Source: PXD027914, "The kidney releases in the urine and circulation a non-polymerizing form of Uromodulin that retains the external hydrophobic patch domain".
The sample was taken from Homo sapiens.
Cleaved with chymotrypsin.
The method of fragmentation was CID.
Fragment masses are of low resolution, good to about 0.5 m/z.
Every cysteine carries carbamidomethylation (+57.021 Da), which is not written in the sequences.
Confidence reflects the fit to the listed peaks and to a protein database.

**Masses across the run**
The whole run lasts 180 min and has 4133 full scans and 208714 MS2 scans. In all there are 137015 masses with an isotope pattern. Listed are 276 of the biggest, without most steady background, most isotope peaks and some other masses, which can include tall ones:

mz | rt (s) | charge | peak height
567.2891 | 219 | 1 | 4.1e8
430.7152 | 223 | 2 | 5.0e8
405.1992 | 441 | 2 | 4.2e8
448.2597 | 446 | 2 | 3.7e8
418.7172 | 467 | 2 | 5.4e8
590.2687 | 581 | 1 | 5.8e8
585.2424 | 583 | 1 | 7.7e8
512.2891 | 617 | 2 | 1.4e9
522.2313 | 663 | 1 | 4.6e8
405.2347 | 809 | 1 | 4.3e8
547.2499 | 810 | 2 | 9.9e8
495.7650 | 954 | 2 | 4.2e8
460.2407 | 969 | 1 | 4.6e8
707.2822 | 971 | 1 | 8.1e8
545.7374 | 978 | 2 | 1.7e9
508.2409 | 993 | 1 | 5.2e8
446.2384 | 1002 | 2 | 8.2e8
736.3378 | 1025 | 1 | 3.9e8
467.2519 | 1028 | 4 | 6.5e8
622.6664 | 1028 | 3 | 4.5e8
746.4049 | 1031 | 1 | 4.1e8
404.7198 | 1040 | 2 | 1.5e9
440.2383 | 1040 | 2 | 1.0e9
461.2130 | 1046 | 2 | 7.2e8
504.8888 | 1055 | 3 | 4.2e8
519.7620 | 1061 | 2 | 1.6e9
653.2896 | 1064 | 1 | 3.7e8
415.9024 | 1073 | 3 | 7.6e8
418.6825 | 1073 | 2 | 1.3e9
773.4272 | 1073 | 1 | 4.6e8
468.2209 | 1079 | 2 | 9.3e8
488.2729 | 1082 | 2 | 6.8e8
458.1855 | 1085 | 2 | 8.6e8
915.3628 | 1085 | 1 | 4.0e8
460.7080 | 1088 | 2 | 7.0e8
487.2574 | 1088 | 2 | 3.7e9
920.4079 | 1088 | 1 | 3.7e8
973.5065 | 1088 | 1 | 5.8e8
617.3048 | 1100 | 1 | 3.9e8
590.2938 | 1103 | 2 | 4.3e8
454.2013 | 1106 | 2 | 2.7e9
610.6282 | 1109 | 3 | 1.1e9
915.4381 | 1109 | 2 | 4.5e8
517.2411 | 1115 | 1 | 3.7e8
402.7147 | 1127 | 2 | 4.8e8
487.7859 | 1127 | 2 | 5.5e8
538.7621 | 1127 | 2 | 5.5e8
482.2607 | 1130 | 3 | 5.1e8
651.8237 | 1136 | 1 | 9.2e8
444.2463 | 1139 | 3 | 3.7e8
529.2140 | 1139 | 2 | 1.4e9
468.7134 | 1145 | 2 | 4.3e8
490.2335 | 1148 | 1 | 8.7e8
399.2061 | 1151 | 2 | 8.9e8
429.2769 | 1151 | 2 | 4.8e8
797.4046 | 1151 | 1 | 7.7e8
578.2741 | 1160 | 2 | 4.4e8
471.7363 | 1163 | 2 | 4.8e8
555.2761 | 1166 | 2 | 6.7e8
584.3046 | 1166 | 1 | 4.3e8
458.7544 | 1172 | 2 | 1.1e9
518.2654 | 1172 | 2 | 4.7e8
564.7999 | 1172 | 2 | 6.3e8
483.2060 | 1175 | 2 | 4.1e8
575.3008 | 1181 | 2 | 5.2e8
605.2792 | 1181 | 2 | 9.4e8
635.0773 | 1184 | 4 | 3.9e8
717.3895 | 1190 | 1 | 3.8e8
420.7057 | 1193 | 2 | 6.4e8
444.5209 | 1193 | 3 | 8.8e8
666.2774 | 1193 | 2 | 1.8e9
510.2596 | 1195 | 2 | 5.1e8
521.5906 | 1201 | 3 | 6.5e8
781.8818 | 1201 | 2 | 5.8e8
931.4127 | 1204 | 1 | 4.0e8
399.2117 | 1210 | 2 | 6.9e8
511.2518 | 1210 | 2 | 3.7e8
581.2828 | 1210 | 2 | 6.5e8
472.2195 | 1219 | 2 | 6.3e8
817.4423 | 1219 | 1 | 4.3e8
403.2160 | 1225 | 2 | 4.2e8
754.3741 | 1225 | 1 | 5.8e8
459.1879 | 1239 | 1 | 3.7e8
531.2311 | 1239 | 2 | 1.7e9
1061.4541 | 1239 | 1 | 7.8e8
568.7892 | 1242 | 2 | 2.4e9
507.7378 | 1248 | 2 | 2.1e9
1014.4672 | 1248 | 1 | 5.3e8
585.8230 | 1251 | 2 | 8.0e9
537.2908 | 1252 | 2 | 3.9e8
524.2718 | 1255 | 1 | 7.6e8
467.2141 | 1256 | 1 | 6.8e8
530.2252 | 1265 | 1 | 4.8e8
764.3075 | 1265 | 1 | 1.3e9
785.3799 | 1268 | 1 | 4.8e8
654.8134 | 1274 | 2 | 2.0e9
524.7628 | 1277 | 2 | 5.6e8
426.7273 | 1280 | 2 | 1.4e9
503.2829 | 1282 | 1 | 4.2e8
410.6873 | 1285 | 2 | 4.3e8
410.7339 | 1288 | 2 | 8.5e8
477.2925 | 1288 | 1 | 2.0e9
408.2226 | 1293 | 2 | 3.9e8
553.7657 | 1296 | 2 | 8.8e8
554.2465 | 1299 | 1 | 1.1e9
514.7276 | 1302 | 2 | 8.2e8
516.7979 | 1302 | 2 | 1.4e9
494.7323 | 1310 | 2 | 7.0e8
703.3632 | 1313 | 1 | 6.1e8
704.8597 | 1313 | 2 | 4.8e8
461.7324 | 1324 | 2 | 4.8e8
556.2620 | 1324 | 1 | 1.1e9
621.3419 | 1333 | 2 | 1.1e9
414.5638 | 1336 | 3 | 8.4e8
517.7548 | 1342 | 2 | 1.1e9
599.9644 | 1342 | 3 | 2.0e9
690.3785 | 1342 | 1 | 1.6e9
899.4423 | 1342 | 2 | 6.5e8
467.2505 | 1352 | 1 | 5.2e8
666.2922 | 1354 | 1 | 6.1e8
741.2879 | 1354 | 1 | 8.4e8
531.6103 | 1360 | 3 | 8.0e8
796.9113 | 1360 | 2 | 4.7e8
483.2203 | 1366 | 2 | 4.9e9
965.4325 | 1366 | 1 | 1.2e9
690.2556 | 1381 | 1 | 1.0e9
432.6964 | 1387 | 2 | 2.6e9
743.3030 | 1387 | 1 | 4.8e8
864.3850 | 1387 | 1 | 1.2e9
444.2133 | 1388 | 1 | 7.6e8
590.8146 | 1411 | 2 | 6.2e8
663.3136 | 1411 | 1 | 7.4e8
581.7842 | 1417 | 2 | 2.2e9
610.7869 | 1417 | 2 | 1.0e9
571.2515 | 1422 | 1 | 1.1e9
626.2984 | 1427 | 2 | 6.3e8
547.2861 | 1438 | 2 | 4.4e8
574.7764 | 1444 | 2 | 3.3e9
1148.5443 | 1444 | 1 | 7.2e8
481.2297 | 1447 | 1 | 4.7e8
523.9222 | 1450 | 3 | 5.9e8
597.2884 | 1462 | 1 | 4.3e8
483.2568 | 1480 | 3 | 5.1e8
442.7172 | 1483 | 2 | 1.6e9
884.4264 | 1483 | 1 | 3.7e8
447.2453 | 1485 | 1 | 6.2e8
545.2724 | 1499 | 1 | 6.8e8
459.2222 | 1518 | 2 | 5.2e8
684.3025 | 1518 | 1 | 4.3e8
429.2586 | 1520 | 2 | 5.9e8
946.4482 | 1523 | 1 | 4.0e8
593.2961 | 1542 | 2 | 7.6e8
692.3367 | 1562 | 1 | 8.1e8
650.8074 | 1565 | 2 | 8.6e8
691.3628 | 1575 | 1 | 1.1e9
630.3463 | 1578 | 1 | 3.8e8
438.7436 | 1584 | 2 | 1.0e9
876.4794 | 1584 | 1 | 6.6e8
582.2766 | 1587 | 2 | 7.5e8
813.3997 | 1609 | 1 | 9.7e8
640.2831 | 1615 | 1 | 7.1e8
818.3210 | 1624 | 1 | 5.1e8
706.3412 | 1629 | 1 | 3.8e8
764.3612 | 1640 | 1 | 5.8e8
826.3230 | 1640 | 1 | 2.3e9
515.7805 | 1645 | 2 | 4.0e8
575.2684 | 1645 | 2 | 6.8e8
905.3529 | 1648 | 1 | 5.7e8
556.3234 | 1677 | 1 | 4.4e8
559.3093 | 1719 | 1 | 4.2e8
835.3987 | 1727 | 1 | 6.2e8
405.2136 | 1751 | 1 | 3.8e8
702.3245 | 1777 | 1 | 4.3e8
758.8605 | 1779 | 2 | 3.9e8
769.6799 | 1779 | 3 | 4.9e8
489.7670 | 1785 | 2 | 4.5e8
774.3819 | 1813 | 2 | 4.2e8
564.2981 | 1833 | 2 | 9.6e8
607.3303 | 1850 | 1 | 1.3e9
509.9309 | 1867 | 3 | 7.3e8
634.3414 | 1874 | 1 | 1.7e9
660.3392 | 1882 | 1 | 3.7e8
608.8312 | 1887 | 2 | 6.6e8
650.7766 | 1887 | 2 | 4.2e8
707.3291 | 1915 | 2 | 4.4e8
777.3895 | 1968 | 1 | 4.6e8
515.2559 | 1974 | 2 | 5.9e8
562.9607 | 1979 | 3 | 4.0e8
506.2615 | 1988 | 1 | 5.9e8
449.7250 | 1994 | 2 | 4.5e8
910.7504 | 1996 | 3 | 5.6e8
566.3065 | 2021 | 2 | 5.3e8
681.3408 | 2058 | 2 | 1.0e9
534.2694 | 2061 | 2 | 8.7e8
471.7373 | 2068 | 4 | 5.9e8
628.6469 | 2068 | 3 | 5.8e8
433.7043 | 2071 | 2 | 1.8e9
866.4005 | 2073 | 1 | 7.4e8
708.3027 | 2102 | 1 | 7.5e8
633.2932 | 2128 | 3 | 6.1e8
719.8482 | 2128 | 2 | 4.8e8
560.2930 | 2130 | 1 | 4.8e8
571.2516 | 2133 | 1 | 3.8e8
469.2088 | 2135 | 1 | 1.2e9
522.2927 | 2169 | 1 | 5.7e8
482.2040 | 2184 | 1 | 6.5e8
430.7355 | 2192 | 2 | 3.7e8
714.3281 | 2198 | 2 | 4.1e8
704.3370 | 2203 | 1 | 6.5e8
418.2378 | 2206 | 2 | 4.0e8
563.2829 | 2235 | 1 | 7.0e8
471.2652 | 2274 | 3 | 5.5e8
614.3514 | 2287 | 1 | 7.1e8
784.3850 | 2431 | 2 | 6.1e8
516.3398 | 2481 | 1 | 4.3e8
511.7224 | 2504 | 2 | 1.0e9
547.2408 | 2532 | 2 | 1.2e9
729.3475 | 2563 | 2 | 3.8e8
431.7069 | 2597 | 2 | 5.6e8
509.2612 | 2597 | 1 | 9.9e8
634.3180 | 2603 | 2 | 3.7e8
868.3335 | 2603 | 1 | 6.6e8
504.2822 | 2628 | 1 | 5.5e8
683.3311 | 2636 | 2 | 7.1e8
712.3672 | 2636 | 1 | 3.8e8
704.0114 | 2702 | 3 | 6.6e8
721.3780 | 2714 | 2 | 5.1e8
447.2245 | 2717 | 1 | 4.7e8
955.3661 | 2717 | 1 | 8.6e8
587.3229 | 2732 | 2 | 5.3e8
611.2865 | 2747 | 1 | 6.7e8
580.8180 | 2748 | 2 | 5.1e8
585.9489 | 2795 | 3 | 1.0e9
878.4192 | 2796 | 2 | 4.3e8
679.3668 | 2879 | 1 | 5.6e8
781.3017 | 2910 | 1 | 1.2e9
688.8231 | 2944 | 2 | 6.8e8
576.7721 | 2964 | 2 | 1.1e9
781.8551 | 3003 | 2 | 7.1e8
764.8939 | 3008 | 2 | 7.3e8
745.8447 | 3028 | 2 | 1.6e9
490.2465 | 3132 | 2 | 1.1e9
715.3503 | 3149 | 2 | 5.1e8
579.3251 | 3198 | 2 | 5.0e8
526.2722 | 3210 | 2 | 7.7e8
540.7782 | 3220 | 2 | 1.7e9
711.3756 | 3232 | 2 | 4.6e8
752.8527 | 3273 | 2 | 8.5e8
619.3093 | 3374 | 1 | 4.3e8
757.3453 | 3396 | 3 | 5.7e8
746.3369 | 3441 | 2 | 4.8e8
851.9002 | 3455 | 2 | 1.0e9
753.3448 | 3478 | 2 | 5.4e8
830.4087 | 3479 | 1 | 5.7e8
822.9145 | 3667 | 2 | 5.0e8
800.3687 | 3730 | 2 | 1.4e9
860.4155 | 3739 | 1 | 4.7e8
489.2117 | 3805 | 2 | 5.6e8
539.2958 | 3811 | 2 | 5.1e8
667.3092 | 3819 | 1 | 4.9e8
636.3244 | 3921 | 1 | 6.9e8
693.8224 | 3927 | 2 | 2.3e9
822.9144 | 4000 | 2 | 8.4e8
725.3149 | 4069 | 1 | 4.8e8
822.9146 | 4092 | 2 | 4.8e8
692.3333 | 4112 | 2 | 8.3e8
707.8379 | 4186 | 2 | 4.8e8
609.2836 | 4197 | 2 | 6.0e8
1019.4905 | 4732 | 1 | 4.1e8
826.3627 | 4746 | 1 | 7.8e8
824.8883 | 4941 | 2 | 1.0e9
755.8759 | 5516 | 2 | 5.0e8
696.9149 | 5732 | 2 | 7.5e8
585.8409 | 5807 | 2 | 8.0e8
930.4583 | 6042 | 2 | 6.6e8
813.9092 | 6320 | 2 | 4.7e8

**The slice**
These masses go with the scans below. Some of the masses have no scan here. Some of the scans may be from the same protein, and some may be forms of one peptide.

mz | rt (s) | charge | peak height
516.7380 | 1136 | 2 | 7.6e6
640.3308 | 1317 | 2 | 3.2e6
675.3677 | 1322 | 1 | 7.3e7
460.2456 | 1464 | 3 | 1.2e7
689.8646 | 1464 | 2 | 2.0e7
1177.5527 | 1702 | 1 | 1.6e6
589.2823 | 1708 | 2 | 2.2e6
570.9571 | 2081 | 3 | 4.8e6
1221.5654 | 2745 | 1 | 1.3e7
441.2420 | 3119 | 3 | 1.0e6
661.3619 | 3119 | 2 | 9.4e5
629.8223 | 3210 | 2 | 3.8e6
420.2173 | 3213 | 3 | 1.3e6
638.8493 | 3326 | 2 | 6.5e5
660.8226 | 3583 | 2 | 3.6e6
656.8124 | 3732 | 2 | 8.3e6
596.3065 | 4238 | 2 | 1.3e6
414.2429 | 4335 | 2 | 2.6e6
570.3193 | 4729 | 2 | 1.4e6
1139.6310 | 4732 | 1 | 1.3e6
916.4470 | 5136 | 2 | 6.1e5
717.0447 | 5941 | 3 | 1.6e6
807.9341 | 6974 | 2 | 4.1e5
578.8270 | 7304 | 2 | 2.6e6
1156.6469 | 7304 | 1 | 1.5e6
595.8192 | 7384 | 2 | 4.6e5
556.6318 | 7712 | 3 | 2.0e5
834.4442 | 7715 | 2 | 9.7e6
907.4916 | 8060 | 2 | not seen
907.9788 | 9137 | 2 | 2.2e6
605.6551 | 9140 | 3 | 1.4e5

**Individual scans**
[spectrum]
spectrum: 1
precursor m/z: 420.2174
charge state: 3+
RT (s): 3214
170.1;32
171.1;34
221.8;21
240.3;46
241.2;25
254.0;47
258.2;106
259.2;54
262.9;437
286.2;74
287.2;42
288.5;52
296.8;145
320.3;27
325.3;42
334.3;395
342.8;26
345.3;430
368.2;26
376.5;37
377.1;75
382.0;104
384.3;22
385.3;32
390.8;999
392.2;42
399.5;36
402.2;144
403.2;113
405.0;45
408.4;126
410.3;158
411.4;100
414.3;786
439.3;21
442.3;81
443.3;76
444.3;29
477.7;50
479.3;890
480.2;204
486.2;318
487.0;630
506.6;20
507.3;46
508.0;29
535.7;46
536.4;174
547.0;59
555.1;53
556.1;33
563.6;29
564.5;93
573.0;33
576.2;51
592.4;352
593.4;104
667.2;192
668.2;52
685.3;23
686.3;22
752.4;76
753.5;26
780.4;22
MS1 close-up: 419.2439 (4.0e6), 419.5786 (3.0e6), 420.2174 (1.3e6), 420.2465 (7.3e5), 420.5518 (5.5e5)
Marked peaks: 390.8 = b8++; 479.3 = y4; 414.3 = p-H2O+++; 334.3 = b7++; 592.4 = y5; 480.2 = y4 isotope; 667.2 = b7; 410.3 = b5; 296.8 = y5++; 593.4 = y5 isotope; 564.5 = b11++; 752.4 = y6; 668.2 = b7 isotope; 507.3 = b6; 392.2 = b5-H2O; 753.5 = y6 isotope; 780.4 = b8; 439.3 = b9++
Assignment: HAGSGPCLPHLL
Confidence in the match: almost certain, 99%
From: Alpha-2-antiplasmin (SERPINF2, P08697)

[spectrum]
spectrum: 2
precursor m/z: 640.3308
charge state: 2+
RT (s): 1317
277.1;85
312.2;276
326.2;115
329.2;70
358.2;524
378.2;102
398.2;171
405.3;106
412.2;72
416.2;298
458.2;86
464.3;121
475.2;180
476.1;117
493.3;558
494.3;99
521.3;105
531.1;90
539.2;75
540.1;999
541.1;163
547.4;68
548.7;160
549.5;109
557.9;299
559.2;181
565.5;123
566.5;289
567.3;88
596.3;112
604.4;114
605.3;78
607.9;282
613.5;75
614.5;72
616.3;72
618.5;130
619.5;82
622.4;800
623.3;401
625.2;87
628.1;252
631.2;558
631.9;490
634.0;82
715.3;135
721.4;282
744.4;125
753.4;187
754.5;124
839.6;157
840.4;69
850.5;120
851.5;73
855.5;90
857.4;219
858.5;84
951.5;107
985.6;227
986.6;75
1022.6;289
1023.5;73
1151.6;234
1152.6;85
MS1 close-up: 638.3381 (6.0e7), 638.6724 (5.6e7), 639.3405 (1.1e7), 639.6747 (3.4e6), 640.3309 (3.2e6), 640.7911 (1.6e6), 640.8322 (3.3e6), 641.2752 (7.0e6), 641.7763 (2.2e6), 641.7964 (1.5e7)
Marked peaks: 493.3 = b9++; 631.2 = p-H2O++; 557.9 = b10++; 1022.6 = y9; 721.4 = y6; 312.2 = b3-NH3; 1151.6 = y10; 985.6 = b9; 857.4 = b8; 559.2 = b5; 839.6 = b8-H2O; 744.4 = b7; 850.5 = y7; 951.5 = y8; 405.3 = y3-H2O; 1152.6 = y10 isotope; 277.1 = y2-H2O; 858.5 = b8 isotope; 986.6 = b9 isotope; 851.5 = y7 isotope; 1023.5 = y9 isotope; 616.3 = b6; 412.2 = b4-H2O; 329.2 = b3
Assignment: KEATEGKIQEF
Confidence in the match: almost certain, 99%
From: Alpha-2-antiplasmin (SERPINF2, P08697)

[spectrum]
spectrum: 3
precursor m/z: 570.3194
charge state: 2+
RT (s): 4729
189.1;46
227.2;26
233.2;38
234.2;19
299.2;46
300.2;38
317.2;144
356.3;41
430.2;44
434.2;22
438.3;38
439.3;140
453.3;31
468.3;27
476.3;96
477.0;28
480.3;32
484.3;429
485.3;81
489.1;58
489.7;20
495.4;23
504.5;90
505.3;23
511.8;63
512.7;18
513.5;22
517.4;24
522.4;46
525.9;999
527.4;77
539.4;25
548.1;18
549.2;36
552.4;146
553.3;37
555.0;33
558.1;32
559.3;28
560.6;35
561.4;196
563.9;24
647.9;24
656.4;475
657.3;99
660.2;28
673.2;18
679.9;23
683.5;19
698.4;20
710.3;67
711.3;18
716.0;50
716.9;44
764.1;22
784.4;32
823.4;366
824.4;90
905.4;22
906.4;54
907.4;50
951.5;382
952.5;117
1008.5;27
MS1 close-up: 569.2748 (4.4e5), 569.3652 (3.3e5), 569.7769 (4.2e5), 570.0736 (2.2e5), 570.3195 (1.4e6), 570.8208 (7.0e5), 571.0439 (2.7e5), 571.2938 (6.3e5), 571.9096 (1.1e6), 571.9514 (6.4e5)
Marked peaks: 656.4 = y6; 484.3 = b4; 951.5 = b8; 823.4 = b7; 561.4 = p-H2O++; 317.2 = y3; 952.5 = b8 isotope; 657.3 = y6 isotope; 824.4 = b7 isotope; 485.3 = b4 isotope; 710.3 = b6; 299.2 = y3-H2O; 189.1 = y2; 430.2 = y4; 356.3 = b3; 784.4 = y7; 1008.5 = y9-H2O; 227.2 = b2; 711.3 = b6 isotope
Assignment: LLEQPEIQVA
Confidence in the match: almost certain, 99%
From: Alpha-2-antiplasmin (SERPINF2, P08697)

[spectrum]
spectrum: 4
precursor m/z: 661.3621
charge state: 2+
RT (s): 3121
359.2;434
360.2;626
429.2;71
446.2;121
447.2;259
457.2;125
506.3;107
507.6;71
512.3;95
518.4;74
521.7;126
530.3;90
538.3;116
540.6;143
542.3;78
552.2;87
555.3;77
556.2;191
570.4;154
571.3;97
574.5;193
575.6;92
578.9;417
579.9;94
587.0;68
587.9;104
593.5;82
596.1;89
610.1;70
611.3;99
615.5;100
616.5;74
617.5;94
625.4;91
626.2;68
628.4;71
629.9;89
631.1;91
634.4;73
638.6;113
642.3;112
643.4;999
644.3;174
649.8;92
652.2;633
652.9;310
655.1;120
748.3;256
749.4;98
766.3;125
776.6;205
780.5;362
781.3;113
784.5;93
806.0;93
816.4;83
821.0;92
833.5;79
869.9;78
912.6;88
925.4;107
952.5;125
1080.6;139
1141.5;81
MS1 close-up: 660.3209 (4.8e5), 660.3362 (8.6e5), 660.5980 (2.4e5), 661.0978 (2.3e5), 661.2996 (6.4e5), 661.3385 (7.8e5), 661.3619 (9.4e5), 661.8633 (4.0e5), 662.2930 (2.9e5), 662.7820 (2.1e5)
Marked peaks: 652.2 = p-H2O++; 578.9 = b10++; 748.3 = y6; 574.5 = b5; 1080.6 = y9; 952.5 = y8; 538.3 = y4; 749.4 = y6 isotope; 784.5 = b7; 575.6 = b5 isotope; 912.6 = b8; 634.4 = y5-NH3
Assignment: LQKGFPIKEDF
Confidence in the match: almost certain, 99%
From: Alpha-2-antiplasmin (SERPINF2, P08697)

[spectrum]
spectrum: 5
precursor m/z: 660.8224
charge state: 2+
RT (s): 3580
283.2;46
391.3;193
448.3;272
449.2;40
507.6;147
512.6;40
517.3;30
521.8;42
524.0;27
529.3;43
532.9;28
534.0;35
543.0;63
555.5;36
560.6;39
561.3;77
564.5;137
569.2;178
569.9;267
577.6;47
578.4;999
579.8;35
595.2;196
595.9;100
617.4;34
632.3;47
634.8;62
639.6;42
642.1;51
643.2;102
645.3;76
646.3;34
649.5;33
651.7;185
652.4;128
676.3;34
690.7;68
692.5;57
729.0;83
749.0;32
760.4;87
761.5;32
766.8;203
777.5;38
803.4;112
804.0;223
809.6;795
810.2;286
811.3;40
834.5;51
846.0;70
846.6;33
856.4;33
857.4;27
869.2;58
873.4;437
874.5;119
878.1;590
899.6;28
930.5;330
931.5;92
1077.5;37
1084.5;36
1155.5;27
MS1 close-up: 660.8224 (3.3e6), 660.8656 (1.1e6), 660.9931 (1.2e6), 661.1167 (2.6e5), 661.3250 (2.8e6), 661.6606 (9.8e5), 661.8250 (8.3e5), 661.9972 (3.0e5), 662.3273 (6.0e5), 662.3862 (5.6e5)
Marked peaks: 578.4 = b11++; 873.4 = b7; 930.5 = b8; 448.3 = y5; 391.3 = y4; 651.7 = p-H2O++; 874.5 = b7 isotope; 931.5 = b8 isotope; 760.4 = b6; 561.3 = y6; 645.3 = b5; 449.2 = y5 isotope; 1077.5 = y10; 1084.5 = b10; 676.3 = y7; 646.3 = b5 isotope; 856.4 = b7-NH3; 761.5 = b6 isotope; 517.3 = b4; 1155.5 = b11
Assignment: SRLCQDLGPGAF
Confidence in the match: almost certain, 99%
From: Alpha-2-antiplasmin (SERPINF2, P08697)

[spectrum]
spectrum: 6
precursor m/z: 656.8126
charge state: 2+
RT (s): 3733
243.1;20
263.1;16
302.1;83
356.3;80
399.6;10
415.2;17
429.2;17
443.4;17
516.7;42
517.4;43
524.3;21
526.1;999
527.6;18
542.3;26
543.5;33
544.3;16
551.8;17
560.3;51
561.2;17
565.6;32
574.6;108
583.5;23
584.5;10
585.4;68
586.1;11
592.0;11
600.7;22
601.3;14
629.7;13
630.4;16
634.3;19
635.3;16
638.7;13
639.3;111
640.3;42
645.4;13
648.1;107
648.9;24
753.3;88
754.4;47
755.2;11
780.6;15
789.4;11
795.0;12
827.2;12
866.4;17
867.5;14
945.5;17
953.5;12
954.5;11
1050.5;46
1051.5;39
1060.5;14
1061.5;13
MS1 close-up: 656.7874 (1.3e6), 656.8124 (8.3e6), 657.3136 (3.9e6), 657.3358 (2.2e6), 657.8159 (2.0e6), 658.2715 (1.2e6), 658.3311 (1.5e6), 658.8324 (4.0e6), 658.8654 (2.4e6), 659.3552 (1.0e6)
Marked peaks: 526.1 = y9++; 574.6 = b10++ or y10-H2O++; 648.1 = p-H2O++; 753.3 = y6; 560.3 = b5; 754.4 = y6 isotope; 1050.5 = y9; 516.7 = y9-H2O++; 1051.5 = y9 isotope; 542.3 = b5-H2O; 583.5 = y10++; 524.3 = y4; 561.2 = b5 isotope
Assignment: FDPSLTQRDSF
Confidence in the match: almost certain, 99%
From: Alpha-2-antiplasmin (SERPINF2, P08697)

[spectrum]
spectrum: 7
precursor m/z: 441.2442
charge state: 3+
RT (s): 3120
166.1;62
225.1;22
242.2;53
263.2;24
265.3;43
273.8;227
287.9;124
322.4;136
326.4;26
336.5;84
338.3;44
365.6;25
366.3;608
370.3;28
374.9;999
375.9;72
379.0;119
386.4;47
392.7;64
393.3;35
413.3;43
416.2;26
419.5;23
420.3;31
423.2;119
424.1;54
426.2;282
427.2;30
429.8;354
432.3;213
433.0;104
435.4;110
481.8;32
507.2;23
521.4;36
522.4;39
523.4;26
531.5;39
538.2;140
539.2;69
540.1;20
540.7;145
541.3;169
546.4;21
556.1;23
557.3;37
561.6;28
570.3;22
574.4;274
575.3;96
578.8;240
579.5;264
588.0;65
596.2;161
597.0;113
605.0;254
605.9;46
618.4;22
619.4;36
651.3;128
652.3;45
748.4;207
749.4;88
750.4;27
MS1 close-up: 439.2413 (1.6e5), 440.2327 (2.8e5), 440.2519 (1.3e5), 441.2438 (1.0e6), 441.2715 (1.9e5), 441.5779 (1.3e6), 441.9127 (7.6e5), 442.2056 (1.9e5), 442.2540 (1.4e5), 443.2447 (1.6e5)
The same neutral mass as scan 4, at another charge and at about the same time. Recurring here: scan 4's b5, b10++, y4 and y6.
Marked peaks: 374.9 = y6++; 574.4 = b5; 605.0 = y10++; 578.8 = b10++; 748.4 = y6; 540.7 = y9++; 538.2 = y4; 651.3 = y5; 287.9 = b5++; 435.4 = p-H2O+++; 575.3 = b5 isotope; 749.4 = y6 isotope; 336.5 = b6++; 166.1 = y1; 242.2 = b2; 652.3 = y5 isotope; 370.3 = b3; 225.1 = b2-NH3
Assignment: LQKGFPIKEDF
Confidence in the match: almost certain, 99%
From: Alpha-2-antiplasmin (SERPINF2, P08697)

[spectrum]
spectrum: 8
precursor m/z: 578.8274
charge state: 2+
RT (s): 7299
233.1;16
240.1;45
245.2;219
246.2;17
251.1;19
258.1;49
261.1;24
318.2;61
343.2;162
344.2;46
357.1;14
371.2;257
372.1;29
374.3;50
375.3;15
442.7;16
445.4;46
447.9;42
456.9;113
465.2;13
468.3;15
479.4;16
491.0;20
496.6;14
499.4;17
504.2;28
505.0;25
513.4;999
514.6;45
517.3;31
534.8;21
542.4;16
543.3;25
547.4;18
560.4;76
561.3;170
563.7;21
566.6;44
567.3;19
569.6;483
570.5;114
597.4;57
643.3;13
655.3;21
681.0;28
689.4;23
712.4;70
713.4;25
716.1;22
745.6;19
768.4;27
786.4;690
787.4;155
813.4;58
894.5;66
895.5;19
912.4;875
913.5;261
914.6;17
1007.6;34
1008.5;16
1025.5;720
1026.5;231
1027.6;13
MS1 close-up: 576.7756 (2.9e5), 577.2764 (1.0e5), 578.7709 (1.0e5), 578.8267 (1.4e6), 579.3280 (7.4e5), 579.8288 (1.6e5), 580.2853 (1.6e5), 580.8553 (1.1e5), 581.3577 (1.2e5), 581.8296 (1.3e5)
Marked peaks: 912.4 = b9; 1025.5 = b10; 786.4 = y7; 569.6 = p-H2O++; 913.5 = b9 isotope; 371.2 = b4; 1026.5 = b10 isotope; 245.2 = y2; 343.2 = a4; 787.4 = y7 isotope; 560.4 = y5; 712.4 = b7; 894.5 = b9-H2O; 813.4 = b8; 597.4 = b6; 258.1 = b3; 445.4 = y4; 344.2 = y3; 240.1 = b3-H2O; 1007.6 = b10-H2O; 372.1 = b4 isotope; 768.4 = y7-H2O; 713.4 = b7 isotope; 689.4 = y6; 895.5 = b9-H2O isotope; 1008.5 = b10-H2O isotope; 468.3 = b5
Assignment: LSGLPEDTVLL
Confidence in the match: almost certain, 99%
From: Alpha-2-antiplasmin (SERPINF2, P08697)

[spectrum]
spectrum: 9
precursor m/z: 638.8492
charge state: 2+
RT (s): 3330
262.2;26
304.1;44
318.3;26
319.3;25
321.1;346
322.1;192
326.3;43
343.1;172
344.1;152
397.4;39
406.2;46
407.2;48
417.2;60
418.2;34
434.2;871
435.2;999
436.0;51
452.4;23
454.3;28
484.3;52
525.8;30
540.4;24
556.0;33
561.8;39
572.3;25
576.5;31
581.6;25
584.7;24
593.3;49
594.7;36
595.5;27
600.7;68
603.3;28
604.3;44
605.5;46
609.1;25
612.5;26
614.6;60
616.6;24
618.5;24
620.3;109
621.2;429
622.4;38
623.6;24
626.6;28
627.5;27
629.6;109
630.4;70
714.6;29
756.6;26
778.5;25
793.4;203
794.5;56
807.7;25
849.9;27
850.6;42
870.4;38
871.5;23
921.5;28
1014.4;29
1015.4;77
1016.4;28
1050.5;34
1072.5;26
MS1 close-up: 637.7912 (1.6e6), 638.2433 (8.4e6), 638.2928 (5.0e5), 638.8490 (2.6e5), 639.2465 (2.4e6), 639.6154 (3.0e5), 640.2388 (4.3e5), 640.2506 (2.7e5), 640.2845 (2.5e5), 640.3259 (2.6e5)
Relative to scan 3, this peptide measures about 137.06 Da heavier. Shared peaks include that scan's b4. Moved by the same mass: that scan's y2 to 326.3 (y3 here), y3 to 454.3 (y4 here), y6 to 793.4 (y7 here), y7 to 921.5 (y8 here).
Marked peaks: 793.4 = y7; 629.6 = p-H2O++; 794.5 = y7 isotope; 484.3 = b4; 326.3 = y3; 921.5 = y8; 454.3 = y4
Assignment: LLEQPEIQVAH
Confidence in the match: more likely than not, 70%
From: Alpha-2-antiplasmin (SERPINF2, P08697), if the peptide is right

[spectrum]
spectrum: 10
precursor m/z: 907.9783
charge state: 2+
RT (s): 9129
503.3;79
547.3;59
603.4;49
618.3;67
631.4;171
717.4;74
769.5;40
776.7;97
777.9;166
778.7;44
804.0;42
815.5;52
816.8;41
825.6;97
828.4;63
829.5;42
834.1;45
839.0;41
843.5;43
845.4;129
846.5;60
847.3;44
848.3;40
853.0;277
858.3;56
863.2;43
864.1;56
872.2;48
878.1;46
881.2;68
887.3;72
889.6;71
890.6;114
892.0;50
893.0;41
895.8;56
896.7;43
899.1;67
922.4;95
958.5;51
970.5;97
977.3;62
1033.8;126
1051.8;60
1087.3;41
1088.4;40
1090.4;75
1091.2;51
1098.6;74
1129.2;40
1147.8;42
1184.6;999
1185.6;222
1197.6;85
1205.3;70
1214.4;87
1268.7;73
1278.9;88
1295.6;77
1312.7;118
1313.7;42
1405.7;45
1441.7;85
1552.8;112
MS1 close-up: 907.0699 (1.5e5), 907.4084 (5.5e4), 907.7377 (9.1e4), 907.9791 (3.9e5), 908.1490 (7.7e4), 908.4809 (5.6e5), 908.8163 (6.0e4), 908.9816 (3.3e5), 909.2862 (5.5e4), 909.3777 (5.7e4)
Marked peaks: 1184.6 = y10; 1185.6 = y10 isotope; 631.4 = b5; 777.9 = y13++; 845.4 = y7; 1312.7 = y11; 1552.8 = b13; 825.6 = b14++ or y14-H2O++; 970.5 = b8; 1197.6 = b10; 1441.7 = y12; 503.3 = b4; 1295.6 = y11-NH3; 1098.6 = b9; 717.4 = y6; 1268.7 = b11; 899.1 = p-H2O++; 618.3 = y5; 828.4 = y7-NH3; 846.5 = y7 isotope; 547.3 = y4; 958.5 = y8; 603.4 = a5; 1405.7 = b12; 1313.7 = y11 isotope
Assignment: FLLEQPEIQVAHFPF
Confidence in the match: almost certain, 99%
From: Alpha-2-antiplasmin (SERPINF2, P08697)

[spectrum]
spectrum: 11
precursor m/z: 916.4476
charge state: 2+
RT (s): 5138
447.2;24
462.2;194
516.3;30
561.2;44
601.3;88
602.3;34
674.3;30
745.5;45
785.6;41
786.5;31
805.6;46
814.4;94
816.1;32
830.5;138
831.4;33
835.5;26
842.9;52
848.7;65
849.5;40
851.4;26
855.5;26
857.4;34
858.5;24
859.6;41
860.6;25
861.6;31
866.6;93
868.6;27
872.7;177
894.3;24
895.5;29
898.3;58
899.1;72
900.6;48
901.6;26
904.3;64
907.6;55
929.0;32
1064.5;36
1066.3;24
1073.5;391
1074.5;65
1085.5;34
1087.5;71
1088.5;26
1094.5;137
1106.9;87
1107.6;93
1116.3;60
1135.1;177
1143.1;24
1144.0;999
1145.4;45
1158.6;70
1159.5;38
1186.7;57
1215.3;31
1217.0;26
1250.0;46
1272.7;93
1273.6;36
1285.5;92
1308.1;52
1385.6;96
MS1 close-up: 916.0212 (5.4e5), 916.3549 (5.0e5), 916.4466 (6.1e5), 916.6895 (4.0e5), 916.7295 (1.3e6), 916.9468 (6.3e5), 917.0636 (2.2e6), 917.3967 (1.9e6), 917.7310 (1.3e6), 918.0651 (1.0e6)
Marked peaks: 1385.6 = b13; 814.4 = b15++; 1272.7 = b12; 1087.5 = b10; 1158.6 = b11; 745.5 = y6; 859.6 = b8; 1159.5 = b11 isotope; 1273.6 = b12 isotope; 674.3 = y5; 860.6 = b8 isotope; 447.2 = y3
Assignment: SLTGKQEDDLANINQW
Confidence in the match: almost certain, 99%
From: Alpha-2-antiplasmin (SERPINF2, P08697)

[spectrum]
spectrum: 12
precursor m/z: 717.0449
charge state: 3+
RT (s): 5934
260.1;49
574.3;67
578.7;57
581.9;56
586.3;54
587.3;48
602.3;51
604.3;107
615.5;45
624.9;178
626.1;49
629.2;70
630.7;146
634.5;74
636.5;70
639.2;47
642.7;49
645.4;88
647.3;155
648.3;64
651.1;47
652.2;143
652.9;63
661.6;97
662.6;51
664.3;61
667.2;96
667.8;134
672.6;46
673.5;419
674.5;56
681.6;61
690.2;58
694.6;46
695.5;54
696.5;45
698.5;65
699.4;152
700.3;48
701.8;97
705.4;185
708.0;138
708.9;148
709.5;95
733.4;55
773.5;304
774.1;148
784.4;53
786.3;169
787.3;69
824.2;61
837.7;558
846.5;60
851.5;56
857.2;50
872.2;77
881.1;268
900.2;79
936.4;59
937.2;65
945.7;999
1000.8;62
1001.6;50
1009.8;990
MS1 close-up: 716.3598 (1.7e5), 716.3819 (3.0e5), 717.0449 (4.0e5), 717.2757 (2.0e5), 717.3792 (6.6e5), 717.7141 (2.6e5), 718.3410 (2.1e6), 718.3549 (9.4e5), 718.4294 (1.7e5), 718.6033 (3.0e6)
Marked peaks: 945.7 = b16++; 1009.8 = b17++; 837.7 = b14++; 673.5 = b17+++; 773.5 = b13++; 881.1 = b15++; 708.9 = b12++; 652.2 = b11++; 604.3 = y5; 574.3 = b5; 846.5 = y7; 733.4 = y6; 586.3 = y5-H2O; 784.4 = b7; 260.1 = y2
Assignment: LQKGFPIKEDFLEQSEQL
Confidence in the match: almost certain, 99%
From: Alpha-2-antiplasmin (SERPINF2, P08697)

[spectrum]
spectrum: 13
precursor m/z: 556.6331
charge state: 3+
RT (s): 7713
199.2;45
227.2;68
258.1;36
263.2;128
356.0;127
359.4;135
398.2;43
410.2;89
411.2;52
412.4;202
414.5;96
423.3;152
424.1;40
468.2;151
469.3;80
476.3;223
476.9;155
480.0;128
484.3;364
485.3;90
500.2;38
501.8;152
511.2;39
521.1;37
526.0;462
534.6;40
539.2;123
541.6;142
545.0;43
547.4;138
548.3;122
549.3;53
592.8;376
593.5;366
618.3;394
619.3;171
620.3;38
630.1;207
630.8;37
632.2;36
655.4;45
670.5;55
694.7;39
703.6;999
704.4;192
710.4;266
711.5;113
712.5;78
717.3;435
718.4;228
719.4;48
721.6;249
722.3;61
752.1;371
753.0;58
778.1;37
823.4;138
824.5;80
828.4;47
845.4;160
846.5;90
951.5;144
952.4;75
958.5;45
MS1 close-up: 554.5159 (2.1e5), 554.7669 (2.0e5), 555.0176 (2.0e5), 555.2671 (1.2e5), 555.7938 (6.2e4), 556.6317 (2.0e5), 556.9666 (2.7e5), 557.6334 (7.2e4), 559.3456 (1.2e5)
Against scan 10, the neutral mass is about 147.06 Da lighter. Shared peaks include scan 10's y4, y5, y6, y7, y8 and y13++. Moved by the same mass: that scan's b5 to 484.3 (b4 here), b8 to 823.4 (b7 here), b9 to 951.5 (b8 here).
Marked peaks: 703.6 = b12++; 526.0 = b9++; 717.3 = y6; 618.3 = y5; 592.8 = y10++; 752.1 = b13++; 484.3 = b4; 710.4 = b6; 721.6 = y12++; 718.4 = y6 isotope; 476.3 = b8++; 630.1 = b11++; 412.4 = b7++; 619.3 = y5 isotope; 845.4 = y7; 423.3 = y7++; 951.5 = b8; 823.4 = b7; 547.4 = y4; 359.4 = y6++; 263.2 = y2; 480.0 = y8++; 711.5 = b6 isotope; 485.3 = b4 isotope; 846.5 = y7 isotope; 410.2 = y3; 824.5 = b7 isotope; 952.4 = b8 isotope; 227.2 = b2; 828.4 = y7-NH3; 958.5 = y8; 199.2 = a2; 778.1 = y13++
Assignment: LLEQPEIQVAHFPF
Confidence in the match: almost certain, 99%
From: Alpha-2-antiplasmin (SERPINF2, P08697)

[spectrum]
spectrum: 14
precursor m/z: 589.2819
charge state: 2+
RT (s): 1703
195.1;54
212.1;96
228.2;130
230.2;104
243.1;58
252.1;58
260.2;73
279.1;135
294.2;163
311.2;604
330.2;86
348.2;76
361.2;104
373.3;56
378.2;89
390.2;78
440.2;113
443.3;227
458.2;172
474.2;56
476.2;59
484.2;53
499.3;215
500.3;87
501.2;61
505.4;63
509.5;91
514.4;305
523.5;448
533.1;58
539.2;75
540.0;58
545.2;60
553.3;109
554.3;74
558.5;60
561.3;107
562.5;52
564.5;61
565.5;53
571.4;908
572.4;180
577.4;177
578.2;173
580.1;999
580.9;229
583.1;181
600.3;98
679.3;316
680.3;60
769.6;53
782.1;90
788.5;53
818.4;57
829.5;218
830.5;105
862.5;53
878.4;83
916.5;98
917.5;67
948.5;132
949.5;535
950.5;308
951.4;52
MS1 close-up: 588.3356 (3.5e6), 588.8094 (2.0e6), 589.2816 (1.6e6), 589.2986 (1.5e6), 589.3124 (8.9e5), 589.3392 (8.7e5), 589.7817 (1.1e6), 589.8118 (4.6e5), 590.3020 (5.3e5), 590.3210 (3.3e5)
Marked peaks: 580.1 = p-H2O++; 679.3 = y6; 499.3 = b5; 948.5 = b9; 561.3 = y5-NH3; 230.2 = y2; 600.3 = b6; 212.1 = y2-H2O; 500.3 = b5 isotope; 878.4 = y8; 390.2 = y3; 680.3 = y6 isotope; 474.2 = y4-NH3; 373.3 = y3-NH3; 788.5 = b8; 562.5 = y5-NH3 isotope
Assignment: SLVAQTSTCPN
Confidence in the match: almost certain, 99%
From: Alpha-2-antiplasmin (SERPINF2, P08697)

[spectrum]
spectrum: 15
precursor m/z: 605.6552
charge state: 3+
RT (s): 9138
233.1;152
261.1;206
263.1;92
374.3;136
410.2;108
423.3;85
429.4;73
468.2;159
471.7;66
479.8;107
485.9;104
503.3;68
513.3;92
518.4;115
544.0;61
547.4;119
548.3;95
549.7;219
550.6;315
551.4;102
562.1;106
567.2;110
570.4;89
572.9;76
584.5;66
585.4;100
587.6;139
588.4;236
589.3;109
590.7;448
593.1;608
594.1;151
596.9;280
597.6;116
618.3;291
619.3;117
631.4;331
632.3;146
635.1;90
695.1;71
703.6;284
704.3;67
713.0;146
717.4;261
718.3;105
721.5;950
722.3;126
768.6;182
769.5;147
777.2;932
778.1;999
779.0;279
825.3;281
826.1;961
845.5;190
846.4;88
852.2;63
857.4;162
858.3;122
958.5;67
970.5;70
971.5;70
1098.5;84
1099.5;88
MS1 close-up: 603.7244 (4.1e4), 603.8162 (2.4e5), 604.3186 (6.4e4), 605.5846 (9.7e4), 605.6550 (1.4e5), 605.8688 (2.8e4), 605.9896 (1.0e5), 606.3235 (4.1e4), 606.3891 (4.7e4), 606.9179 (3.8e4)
The same neutral mass as scan 10, in a different charge state and at about the same time. Recurring here: scan 10's b8, b9, y4, y5, y6, y7, y8 and y13++.
Marked peaks: 778.1 = y13++; 721.5 = y12++; 777.2 = b13++; 593.1 = y10++; 631.4 = b5; 618.3 = y5; 703.6 = b12++; 717.4 = y6; 261.1 = b2; 845.5 = y7; 857.4 = b7; 233.1 = a2; 632.3 = b5 isotope; 374.3 = b3; 547.4 = y4; 619.3 = y5 isotope; 410.2 = y3; 479.8 = y8++; 718.3 = y6 isotope; 485.9 = b8++; 263.1 = y2; 635.1 = b11++; 846.4 = y7 isotope; 423.3 = y7++; 1098.5 = b9; 429.4 = b7++; 970.5 = b8; 503.3 = b4; 958.5 = y8
Assignment: FLLEQPEIQVAHFPF
Confidence in the match: almost certain, 99%
From: Alpha-2-antiplasmin (SERPINF2, P08697)

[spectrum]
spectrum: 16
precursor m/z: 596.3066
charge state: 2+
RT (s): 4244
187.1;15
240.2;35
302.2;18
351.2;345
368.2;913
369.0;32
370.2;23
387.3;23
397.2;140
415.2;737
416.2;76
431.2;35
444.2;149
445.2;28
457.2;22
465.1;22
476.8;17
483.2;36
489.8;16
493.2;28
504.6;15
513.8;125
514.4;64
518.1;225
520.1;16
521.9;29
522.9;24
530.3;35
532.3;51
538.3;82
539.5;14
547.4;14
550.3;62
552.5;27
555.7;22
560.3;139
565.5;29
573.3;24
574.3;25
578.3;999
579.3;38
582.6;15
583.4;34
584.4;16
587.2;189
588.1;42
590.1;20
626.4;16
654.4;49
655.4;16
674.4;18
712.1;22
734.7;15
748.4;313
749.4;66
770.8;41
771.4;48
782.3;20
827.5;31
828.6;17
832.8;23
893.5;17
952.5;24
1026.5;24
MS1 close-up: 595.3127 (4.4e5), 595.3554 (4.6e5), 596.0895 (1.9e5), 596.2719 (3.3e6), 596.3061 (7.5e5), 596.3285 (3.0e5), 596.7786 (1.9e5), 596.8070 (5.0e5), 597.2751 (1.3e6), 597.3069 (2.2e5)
Relative to scan 4, the neutral mass is about 130.11 Da lighter. Recurring here: that scan's y4, y6 and y8. Moved by the same mass, divided by the ion's charge: scan 4's b5 to 444.2 (b4 here), b7 to 654.4 (b6 here), b10++ to 513.8 (b9++ here).
Marked peaks: 748.4 = y6; 587.2 = p-H2O++; 444.2 = b4; 513.8 = b9++; 538.3 = y4; 749.4 = y6 isotope; 654.4 = b6; 240.2 = b2; 445.2 = b4 isotope; 952.5 = y8; 1026.5 = b9; 655.4 = b6 isotope; 539.5 = y4 isotope
Assignment: (pyro)-QKGFPIKEDF
Confidence in the match: almost certain, 98%
From: Alpha-2-antiplasmin (SERPINF2, P08697)

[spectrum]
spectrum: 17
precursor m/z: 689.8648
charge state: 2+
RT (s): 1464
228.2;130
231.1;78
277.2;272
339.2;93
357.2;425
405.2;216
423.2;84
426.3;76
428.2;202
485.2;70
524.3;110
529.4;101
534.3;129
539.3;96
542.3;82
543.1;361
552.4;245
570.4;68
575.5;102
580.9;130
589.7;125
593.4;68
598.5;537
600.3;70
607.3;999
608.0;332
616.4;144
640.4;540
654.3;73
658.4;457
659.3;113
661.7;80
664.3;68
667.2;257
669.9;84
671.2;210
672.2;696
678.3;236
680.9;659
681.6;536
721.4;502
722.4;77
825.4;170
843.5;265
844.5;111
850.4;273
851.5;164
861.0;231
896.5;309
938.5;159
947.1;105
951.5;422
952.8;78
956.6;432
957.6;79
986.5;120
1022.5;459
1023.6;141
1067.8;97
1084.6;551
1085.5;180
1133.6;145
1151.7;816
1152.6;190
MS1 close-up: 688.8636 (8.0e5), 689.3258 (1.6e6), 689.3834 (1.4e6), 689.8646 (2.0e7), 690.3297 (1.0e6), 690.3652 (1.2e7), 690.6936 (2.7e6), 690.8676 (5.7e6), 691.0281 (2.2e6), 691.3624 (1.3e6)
Relative to scan 2, the neutral mass is about 99.07 Da heavier. Shared peaks include that scan's y6, y7, y8, y9 and y10. Moved by the same mass: scan 2's b3 to 428.2 (b4 here), b5 to 658.4 (b6 here), b7 to 843.5 (b8 here), b8 to 956.6 (b9 here), b9 to 1084.6 (b10 here).
Marked peaks: 607.3 = b11++; 1151.7 = y10; 680.9 = p-H2O++; 1084.6 = b10; 640.4 = y11++ or b6-H2O; 721.4 = y6; 1022.5 = y9; 658.4 = b6; 956.6 = b9; 357.2 = b3; 951.5 = y8; 543.1 = b10++; 850.4 = y7; 277.2 = y2-H2O; 843.5 = b8; 405.2 = y3-H2O; 428.2 = b4; 1152.6 = y10 isotope; 1085.5 = b10 isotope; 825.4 = b8-H2O; 851.5 = y7 isotope; 938.5 = b9-H2O; 1133.6 = y10-H2O; 1023.6 = y9 isotope; 228.2 = b2; 659.3 = b6 isotope; 844.5 = b8 isotope; 529.4 = b5; 339.2 = b3-H2O; 423.2 = y3; 957.6 = b9 isotope; 722.4 = y6 isotope; 664.3 = y5
Assignment: VKEATEGKIQEF
Confidence in the match: almost certain, 99%
From: Alpha-2-antiplasmin (SERPINF2, P08697)

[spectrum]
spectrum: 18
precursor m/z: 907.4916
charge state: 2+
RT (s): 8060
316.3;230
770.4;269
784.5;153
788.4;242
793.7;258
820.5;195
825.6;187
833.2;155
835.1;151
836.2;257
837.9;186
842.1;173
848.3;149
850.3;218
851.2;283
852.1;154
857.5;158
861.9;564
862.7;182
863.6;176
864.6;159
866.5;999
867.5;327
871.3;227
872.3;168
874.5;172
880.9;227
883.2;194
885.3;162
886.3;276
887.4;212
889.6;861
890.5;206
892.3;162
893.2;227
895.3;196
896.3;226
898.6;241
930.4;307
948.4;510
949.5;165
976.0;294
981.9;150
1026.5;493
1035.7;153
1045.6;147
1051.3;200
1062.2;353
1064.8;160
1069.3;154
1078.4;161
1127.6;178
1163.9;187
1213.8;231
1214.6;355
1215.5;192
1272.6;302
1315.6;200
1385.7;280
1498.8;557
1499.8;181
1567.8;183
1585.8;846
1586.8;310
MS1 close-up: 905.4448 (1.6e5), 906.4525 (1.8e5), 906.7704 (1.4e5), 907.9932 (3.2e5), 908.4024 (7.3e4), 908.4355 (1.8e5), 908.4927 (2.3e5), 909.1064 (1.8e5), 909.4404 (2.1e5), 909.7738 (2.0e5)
Relative to scan 14, this peptide measures about 636.42 Da heavier. The peaks in common include scan 14's b8 and b9. Moved by the same mass: that scan's y2 to 866.5 (y8 here), y3 to 1026.5 (y9 here), y6 to 1315.6 (y12 here).
Marked peaks: 866.5 = y8; 1585.8 = b15; 1498.8 = b14; 948.4 = b9; 1026.5 = y9; 1214.6 = y11; 867.5 = y8 isotope; 1586.8 = b15 isotope; 930.4 = b9-H2O; 1272.6 = b12; 1385.7 = b13; 770.4 = b8-H2O; 788.4 = b8; 898.6 = p-H2O++; 316.3 = y3; 1315.6 = y12; 1215.5 = y11 isotope; 1567.8 = b15-H2O; 1499.8 = b14 isotope; 1127.6 = y10; 949.5 = b9 isotope; 1045.6 = b10
Assignment: SLVAQTSTCPNLILSPL
Confidence in the match: almost certain, 99%
From: Alpha-2-antiplasmin (SERPINF2, P08697)

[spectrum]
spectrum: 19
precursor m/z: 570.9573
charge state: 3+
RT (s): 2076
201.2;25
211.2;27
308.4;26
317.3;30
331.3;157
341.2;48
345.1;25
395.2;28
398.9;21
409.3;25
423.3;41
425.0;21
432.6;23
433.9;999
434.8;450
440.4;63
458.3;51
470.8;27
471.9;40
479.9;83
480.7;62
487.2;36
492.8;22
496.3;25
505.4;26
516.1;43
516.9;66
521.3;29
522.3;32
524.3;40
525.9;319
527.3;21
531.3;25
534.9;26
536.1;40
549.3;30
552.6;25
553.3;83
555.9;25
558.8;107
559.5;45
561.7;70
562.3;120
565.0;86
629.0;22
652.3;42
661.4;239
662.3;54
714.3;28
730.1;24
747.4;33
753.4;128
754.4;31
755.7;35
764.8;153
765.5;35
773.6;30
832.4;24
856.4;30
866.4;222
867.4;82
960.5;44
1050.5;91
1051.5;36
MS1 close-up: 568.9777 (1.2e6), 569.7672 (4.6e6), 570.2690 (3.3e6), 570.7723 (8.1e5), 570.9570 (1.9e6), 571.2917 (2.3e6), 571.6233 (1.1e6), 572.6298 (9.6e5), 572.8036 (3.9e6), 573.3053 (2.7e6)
Against scan 6, the neutral mass is about 398.24 Da heavier. Shared peaks include that scan's y4, y6, y9 and y9++.
Marked peaks: 433.9 = y7++; 525.9 = y9++; 661.4 = b5; 866.4 = y7; 331.3 = b5++; 764.8 = b13-H2O++ or b13-NH3++; 753.4 = y6; 1050.5 = y9; 565.0 = p-H2O+++; 479.9 = b8++; 867.4 = y7 isotope; 662.3 = b5 isotope; 652.3 = y5; 423.3 = b7++; 524.3 = y4; 1051.5 = y9 isotope; 754.4 = y6 isotope; 773.6 = b13++
Assignment: RNKFDPSLTQRDSF
Confidence in the match: almost certain, 99%
From: Alpha-2-antiplasmin (SERPINF2, P08697)

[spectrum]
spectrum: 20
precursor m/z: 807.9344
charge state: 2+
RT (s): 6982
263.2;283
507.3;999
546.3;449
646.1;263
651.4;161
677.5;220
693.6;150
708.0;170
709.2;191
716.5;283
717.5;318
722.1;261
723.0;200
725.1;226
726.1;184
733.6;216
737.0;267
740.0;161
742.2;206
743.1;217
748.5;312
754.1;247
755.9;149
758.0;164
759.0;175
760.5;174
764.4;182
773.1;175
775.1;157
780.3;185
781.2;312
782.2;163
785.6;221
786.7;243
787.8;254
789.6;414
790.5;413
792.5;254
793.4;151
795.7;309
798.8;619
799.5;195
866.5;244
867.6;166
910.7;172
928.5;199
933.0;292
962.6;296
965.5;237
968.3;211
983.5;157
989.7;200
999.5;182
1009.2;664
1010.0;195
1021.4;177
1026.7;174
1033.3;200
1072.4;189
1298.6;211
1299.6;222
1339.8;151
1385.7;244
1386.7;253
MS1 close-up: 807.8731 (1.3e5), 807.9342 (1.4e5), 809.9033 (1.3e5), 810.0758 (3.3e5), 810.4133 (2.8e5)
Marked peaks: 798.8 = p-H2O++; 748.5 = b7; 1386.7 = b13 isotope; 1385.7 = b13; 866.5 = y8; 1298.6 = b12; 1072.4 = b10; 1026.7 = y9; 867.6 = y8 isotope
Assignment: VAQTSTCPNLILSPL as its M+1 isotope
Confidence in the match: about even, 45%
From: Alpha-2-antiplasmin (SERPINF2, P08697), if the peptide is right

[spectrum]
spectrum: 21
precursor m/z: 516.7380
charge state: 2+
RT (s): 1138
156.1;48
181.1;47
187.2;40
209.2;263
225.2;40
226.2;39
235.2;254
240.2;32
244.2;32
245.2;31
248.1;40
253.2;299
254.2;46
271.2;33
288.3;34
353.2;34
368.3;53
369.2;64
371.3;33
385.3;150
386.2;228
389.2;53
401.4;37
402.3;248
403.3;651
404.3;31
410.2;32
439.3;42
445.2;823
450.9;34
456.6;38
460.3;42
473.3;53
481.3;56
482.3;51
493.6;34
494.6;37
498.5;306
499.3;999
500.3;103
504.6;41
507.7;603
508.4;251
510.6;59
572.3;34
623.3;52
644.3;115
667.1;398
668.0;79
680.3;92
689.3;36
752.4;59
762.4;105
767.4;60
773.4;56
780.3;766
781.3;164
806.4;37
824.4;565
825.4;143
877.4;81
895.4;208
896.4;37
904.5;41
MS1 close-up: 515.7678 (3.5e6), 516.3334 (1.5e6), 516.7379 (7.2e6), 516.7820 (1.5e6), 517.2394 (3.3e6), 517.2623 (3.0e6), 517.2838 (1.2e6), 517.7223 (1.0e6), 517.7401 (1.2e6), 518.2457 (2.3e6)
Relative to scan 1, the neutral mass is about 226.17 Da lighter. The peaks in common include scan 1's b5 and b8. Shifted by that mass: that scan's y4 to 253.2 (y2 here).
Marked peaks: 780.3 = b8; 507.7 = p-H2O++; 824.4 = y8; 253.2 = y2; 209.2 = b2; 235.2 = y2-H2O; 895.4 = y9; 781.3 = b8 isotope; 825.4 = y8 isotope; 762.4 = b8-H2O; 680.3 = y6; 877.4 = b9; 767.4 = y7; 752.4 = a8; 623.3 = y5; 156.1 = y1; 181.1 = a2; 248.1 = b3-H2O; 896.4 = y9 isotope; 806.4 = y8-H2O; 353.2 = b4; 410.2 = b5
Assignment: HAGSGPCLPH
Confidence in the match: almost certain, 99%
From: Alpha-2-antiplasmin (SERPINF2, P08697)

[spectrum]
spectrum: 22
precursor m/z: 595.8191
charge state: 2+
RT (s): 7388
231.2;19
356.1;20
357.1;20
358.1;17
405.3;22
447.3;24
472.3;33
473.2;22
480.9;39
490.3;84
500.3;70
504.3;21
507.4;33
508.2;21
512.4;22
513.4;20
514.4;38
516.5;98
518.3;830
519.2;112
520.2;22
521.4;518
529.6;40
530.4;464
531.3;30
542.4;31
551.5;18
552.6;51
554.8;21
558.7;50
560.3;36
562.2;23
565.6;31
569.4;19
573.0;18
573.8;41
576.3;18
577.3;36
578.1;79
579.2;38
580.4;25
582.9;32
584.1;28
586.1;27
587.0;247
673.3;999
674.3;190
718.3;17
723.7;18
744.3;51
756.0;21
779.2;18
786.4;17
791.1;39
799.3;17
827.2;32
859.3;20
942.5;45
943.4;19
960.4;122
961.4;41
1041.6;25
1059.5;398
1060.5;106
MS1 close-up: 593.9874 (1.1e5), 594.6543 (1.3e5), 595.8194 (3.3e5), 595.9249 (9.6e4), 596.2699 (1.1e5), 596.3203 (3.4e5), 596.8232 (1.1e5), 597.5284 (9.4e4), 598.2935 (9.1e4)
Marked peaks: 673.3 = y6; 518.3 = b5; 1059.5 = b10; 587.0 = p-H2O++; 674.3 = y6 isotope; 960.4 = b9; 519.2 = b5 isotope; 1060.5 = b10 isotope; 490.3 = a5; 500.3 = b5-H2O; 744.3 = b7; 942.5 = b9-H2O; 961.4 = b9 isotope; 1041.6 = b10-H2O; 447.3 = y4; 405.3 = b4; 943.4 = b9-H2O isotope
Assignment: FLSGLPEDTVL
Confidence in the match: almost certain, 99%
From: Alpha-2-antiplasmin (SERPINF2, P08697)

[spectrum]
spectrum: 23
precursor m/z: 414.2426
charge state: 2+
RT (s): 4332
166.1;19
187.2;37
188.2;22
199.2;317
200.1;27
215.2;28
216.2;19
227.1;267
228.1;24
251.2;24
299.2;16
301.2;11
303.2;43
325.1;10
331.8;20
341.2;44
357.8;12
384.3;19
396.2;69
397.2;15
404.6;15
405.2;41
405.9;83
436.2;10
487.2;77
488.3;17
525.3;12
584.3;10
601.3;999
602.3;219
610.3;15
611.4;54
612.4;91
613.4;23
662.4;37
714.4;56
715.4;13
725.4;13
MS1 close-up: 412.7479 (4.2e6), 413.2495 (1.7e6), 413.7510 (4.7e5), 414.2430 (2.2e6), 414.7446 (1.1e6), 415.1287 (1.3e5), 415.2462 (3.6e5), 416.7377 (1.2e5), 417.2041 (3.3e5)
Marked peaks: 601.3 = y5; 199.2 = a2; 227.1 = b2; 602.3 = y5 isotope; 487.2 = y4; 714.4 = y6; 341.2 = b3; 303.2 = y2; 405.2 = p-H2O++; 662.4 = b6; 166.1 = y1; 488.3 = y4 isotope; 715.4 = y6 isotope; 525.3 = b5
Assignment: LLNAIHF
Confidence in the match: highly likely, 90%
From: Alpha-2-antiplasmin (SERPINF2, P08697)

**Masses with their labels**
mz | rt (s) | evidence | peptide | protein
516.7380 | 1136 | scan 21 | HAGSGPCLPH | SERPINF2
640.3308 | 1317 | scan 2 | KEATEGKIQEF | SERPINF2
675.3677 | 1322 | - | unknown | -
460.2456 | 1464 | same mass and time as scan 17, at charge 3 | VKEATEGKIQEF | SERPINF2
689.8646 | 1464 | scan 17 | VKEATEGKIQEF | SERPINF2
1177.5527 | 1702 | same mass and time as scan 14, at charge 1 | SLVAQTSTCPN | SERPINF2
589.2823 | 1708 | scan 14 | SLVAQTSTCPN | SERPINF2
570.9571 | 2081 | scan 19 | RNKFDPSLTQRDSF | SERPINF2
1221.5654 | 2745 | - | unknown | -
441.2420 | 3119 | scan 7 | LQKGFPIKEDF | SERPINF2
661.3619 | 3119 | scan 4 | LQKGFPIKEDF | SERPINF2
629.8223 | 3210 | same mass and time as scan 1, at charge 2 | HAGSGPCLPHLL | SERPINF2
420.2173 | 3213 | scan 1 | HAGSGPCLPHLL | SERPINF2
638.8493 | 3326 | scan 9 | LLEQPEIQVAH (uncertain) | SERPINF2, if the peptide is right
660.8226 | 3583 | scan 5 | SRLCQDLGPGAF | SERPINF2
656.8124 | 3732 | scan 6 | FDPSLTQRDSF | SERPINF2
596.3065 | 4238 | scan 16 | (pyro)-QKGFPIKEDF | SERPINF2
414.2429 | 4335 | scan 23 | LLNAIHF | SERPINF2
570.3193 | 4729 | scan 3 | LLEQPEIQVA | SERPINF2
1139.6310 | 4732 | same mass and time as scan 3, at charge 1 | LLEQPEIQVA | SERPINF2
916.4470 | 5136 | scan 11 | SLTGKQEDDLANINQW | SERPINF2
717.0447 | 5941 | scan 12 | LQKGFPIKEDFLEQSEQL | SERPINF2
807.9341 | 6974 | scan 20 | VAQTSTCPNLILSPL as its M+1 isotope (only a guess) | SERPINF2, if the peptide is right
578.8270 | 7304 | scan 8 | LSGLPEDTVLL | SERPINF2
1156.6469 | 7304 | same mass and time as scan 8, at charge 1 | LSGLPEDTVLL | SERPINF2
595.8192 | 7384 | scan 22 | FLSGLPEDTVL | SERPINF2
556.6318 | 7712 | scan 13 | LLEQPEIQVAHFPF | SERPINF2
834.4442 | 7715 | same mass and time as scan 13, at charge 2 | LLEQPEIQVAHFPF | SERPINF2
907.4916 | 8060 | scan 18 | SLVAQTSTCPNLILSPL | SERPINF2
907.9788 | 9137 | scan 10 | FLLEQPEIQVAHFPF | SERPINF2
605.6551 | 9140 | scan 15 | FLLEQPEIQVAHFPF | SERPINF2

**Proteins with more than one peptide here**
- Scans 1, 2, 3, 4, 5, 6, 7, 8, 10, 11, 12, 13, 14, 15, 16, 17, 18, 19, 21, 22 and 23: 19 peptides of Alpha-2-antiplasmin (SERPINF2, P08697). These scans cover residues 95-111, 137-160, 168-185, 192-237, 242-255 and 278-292 of its 491 residues. Scans 9 and 20 may belong here too.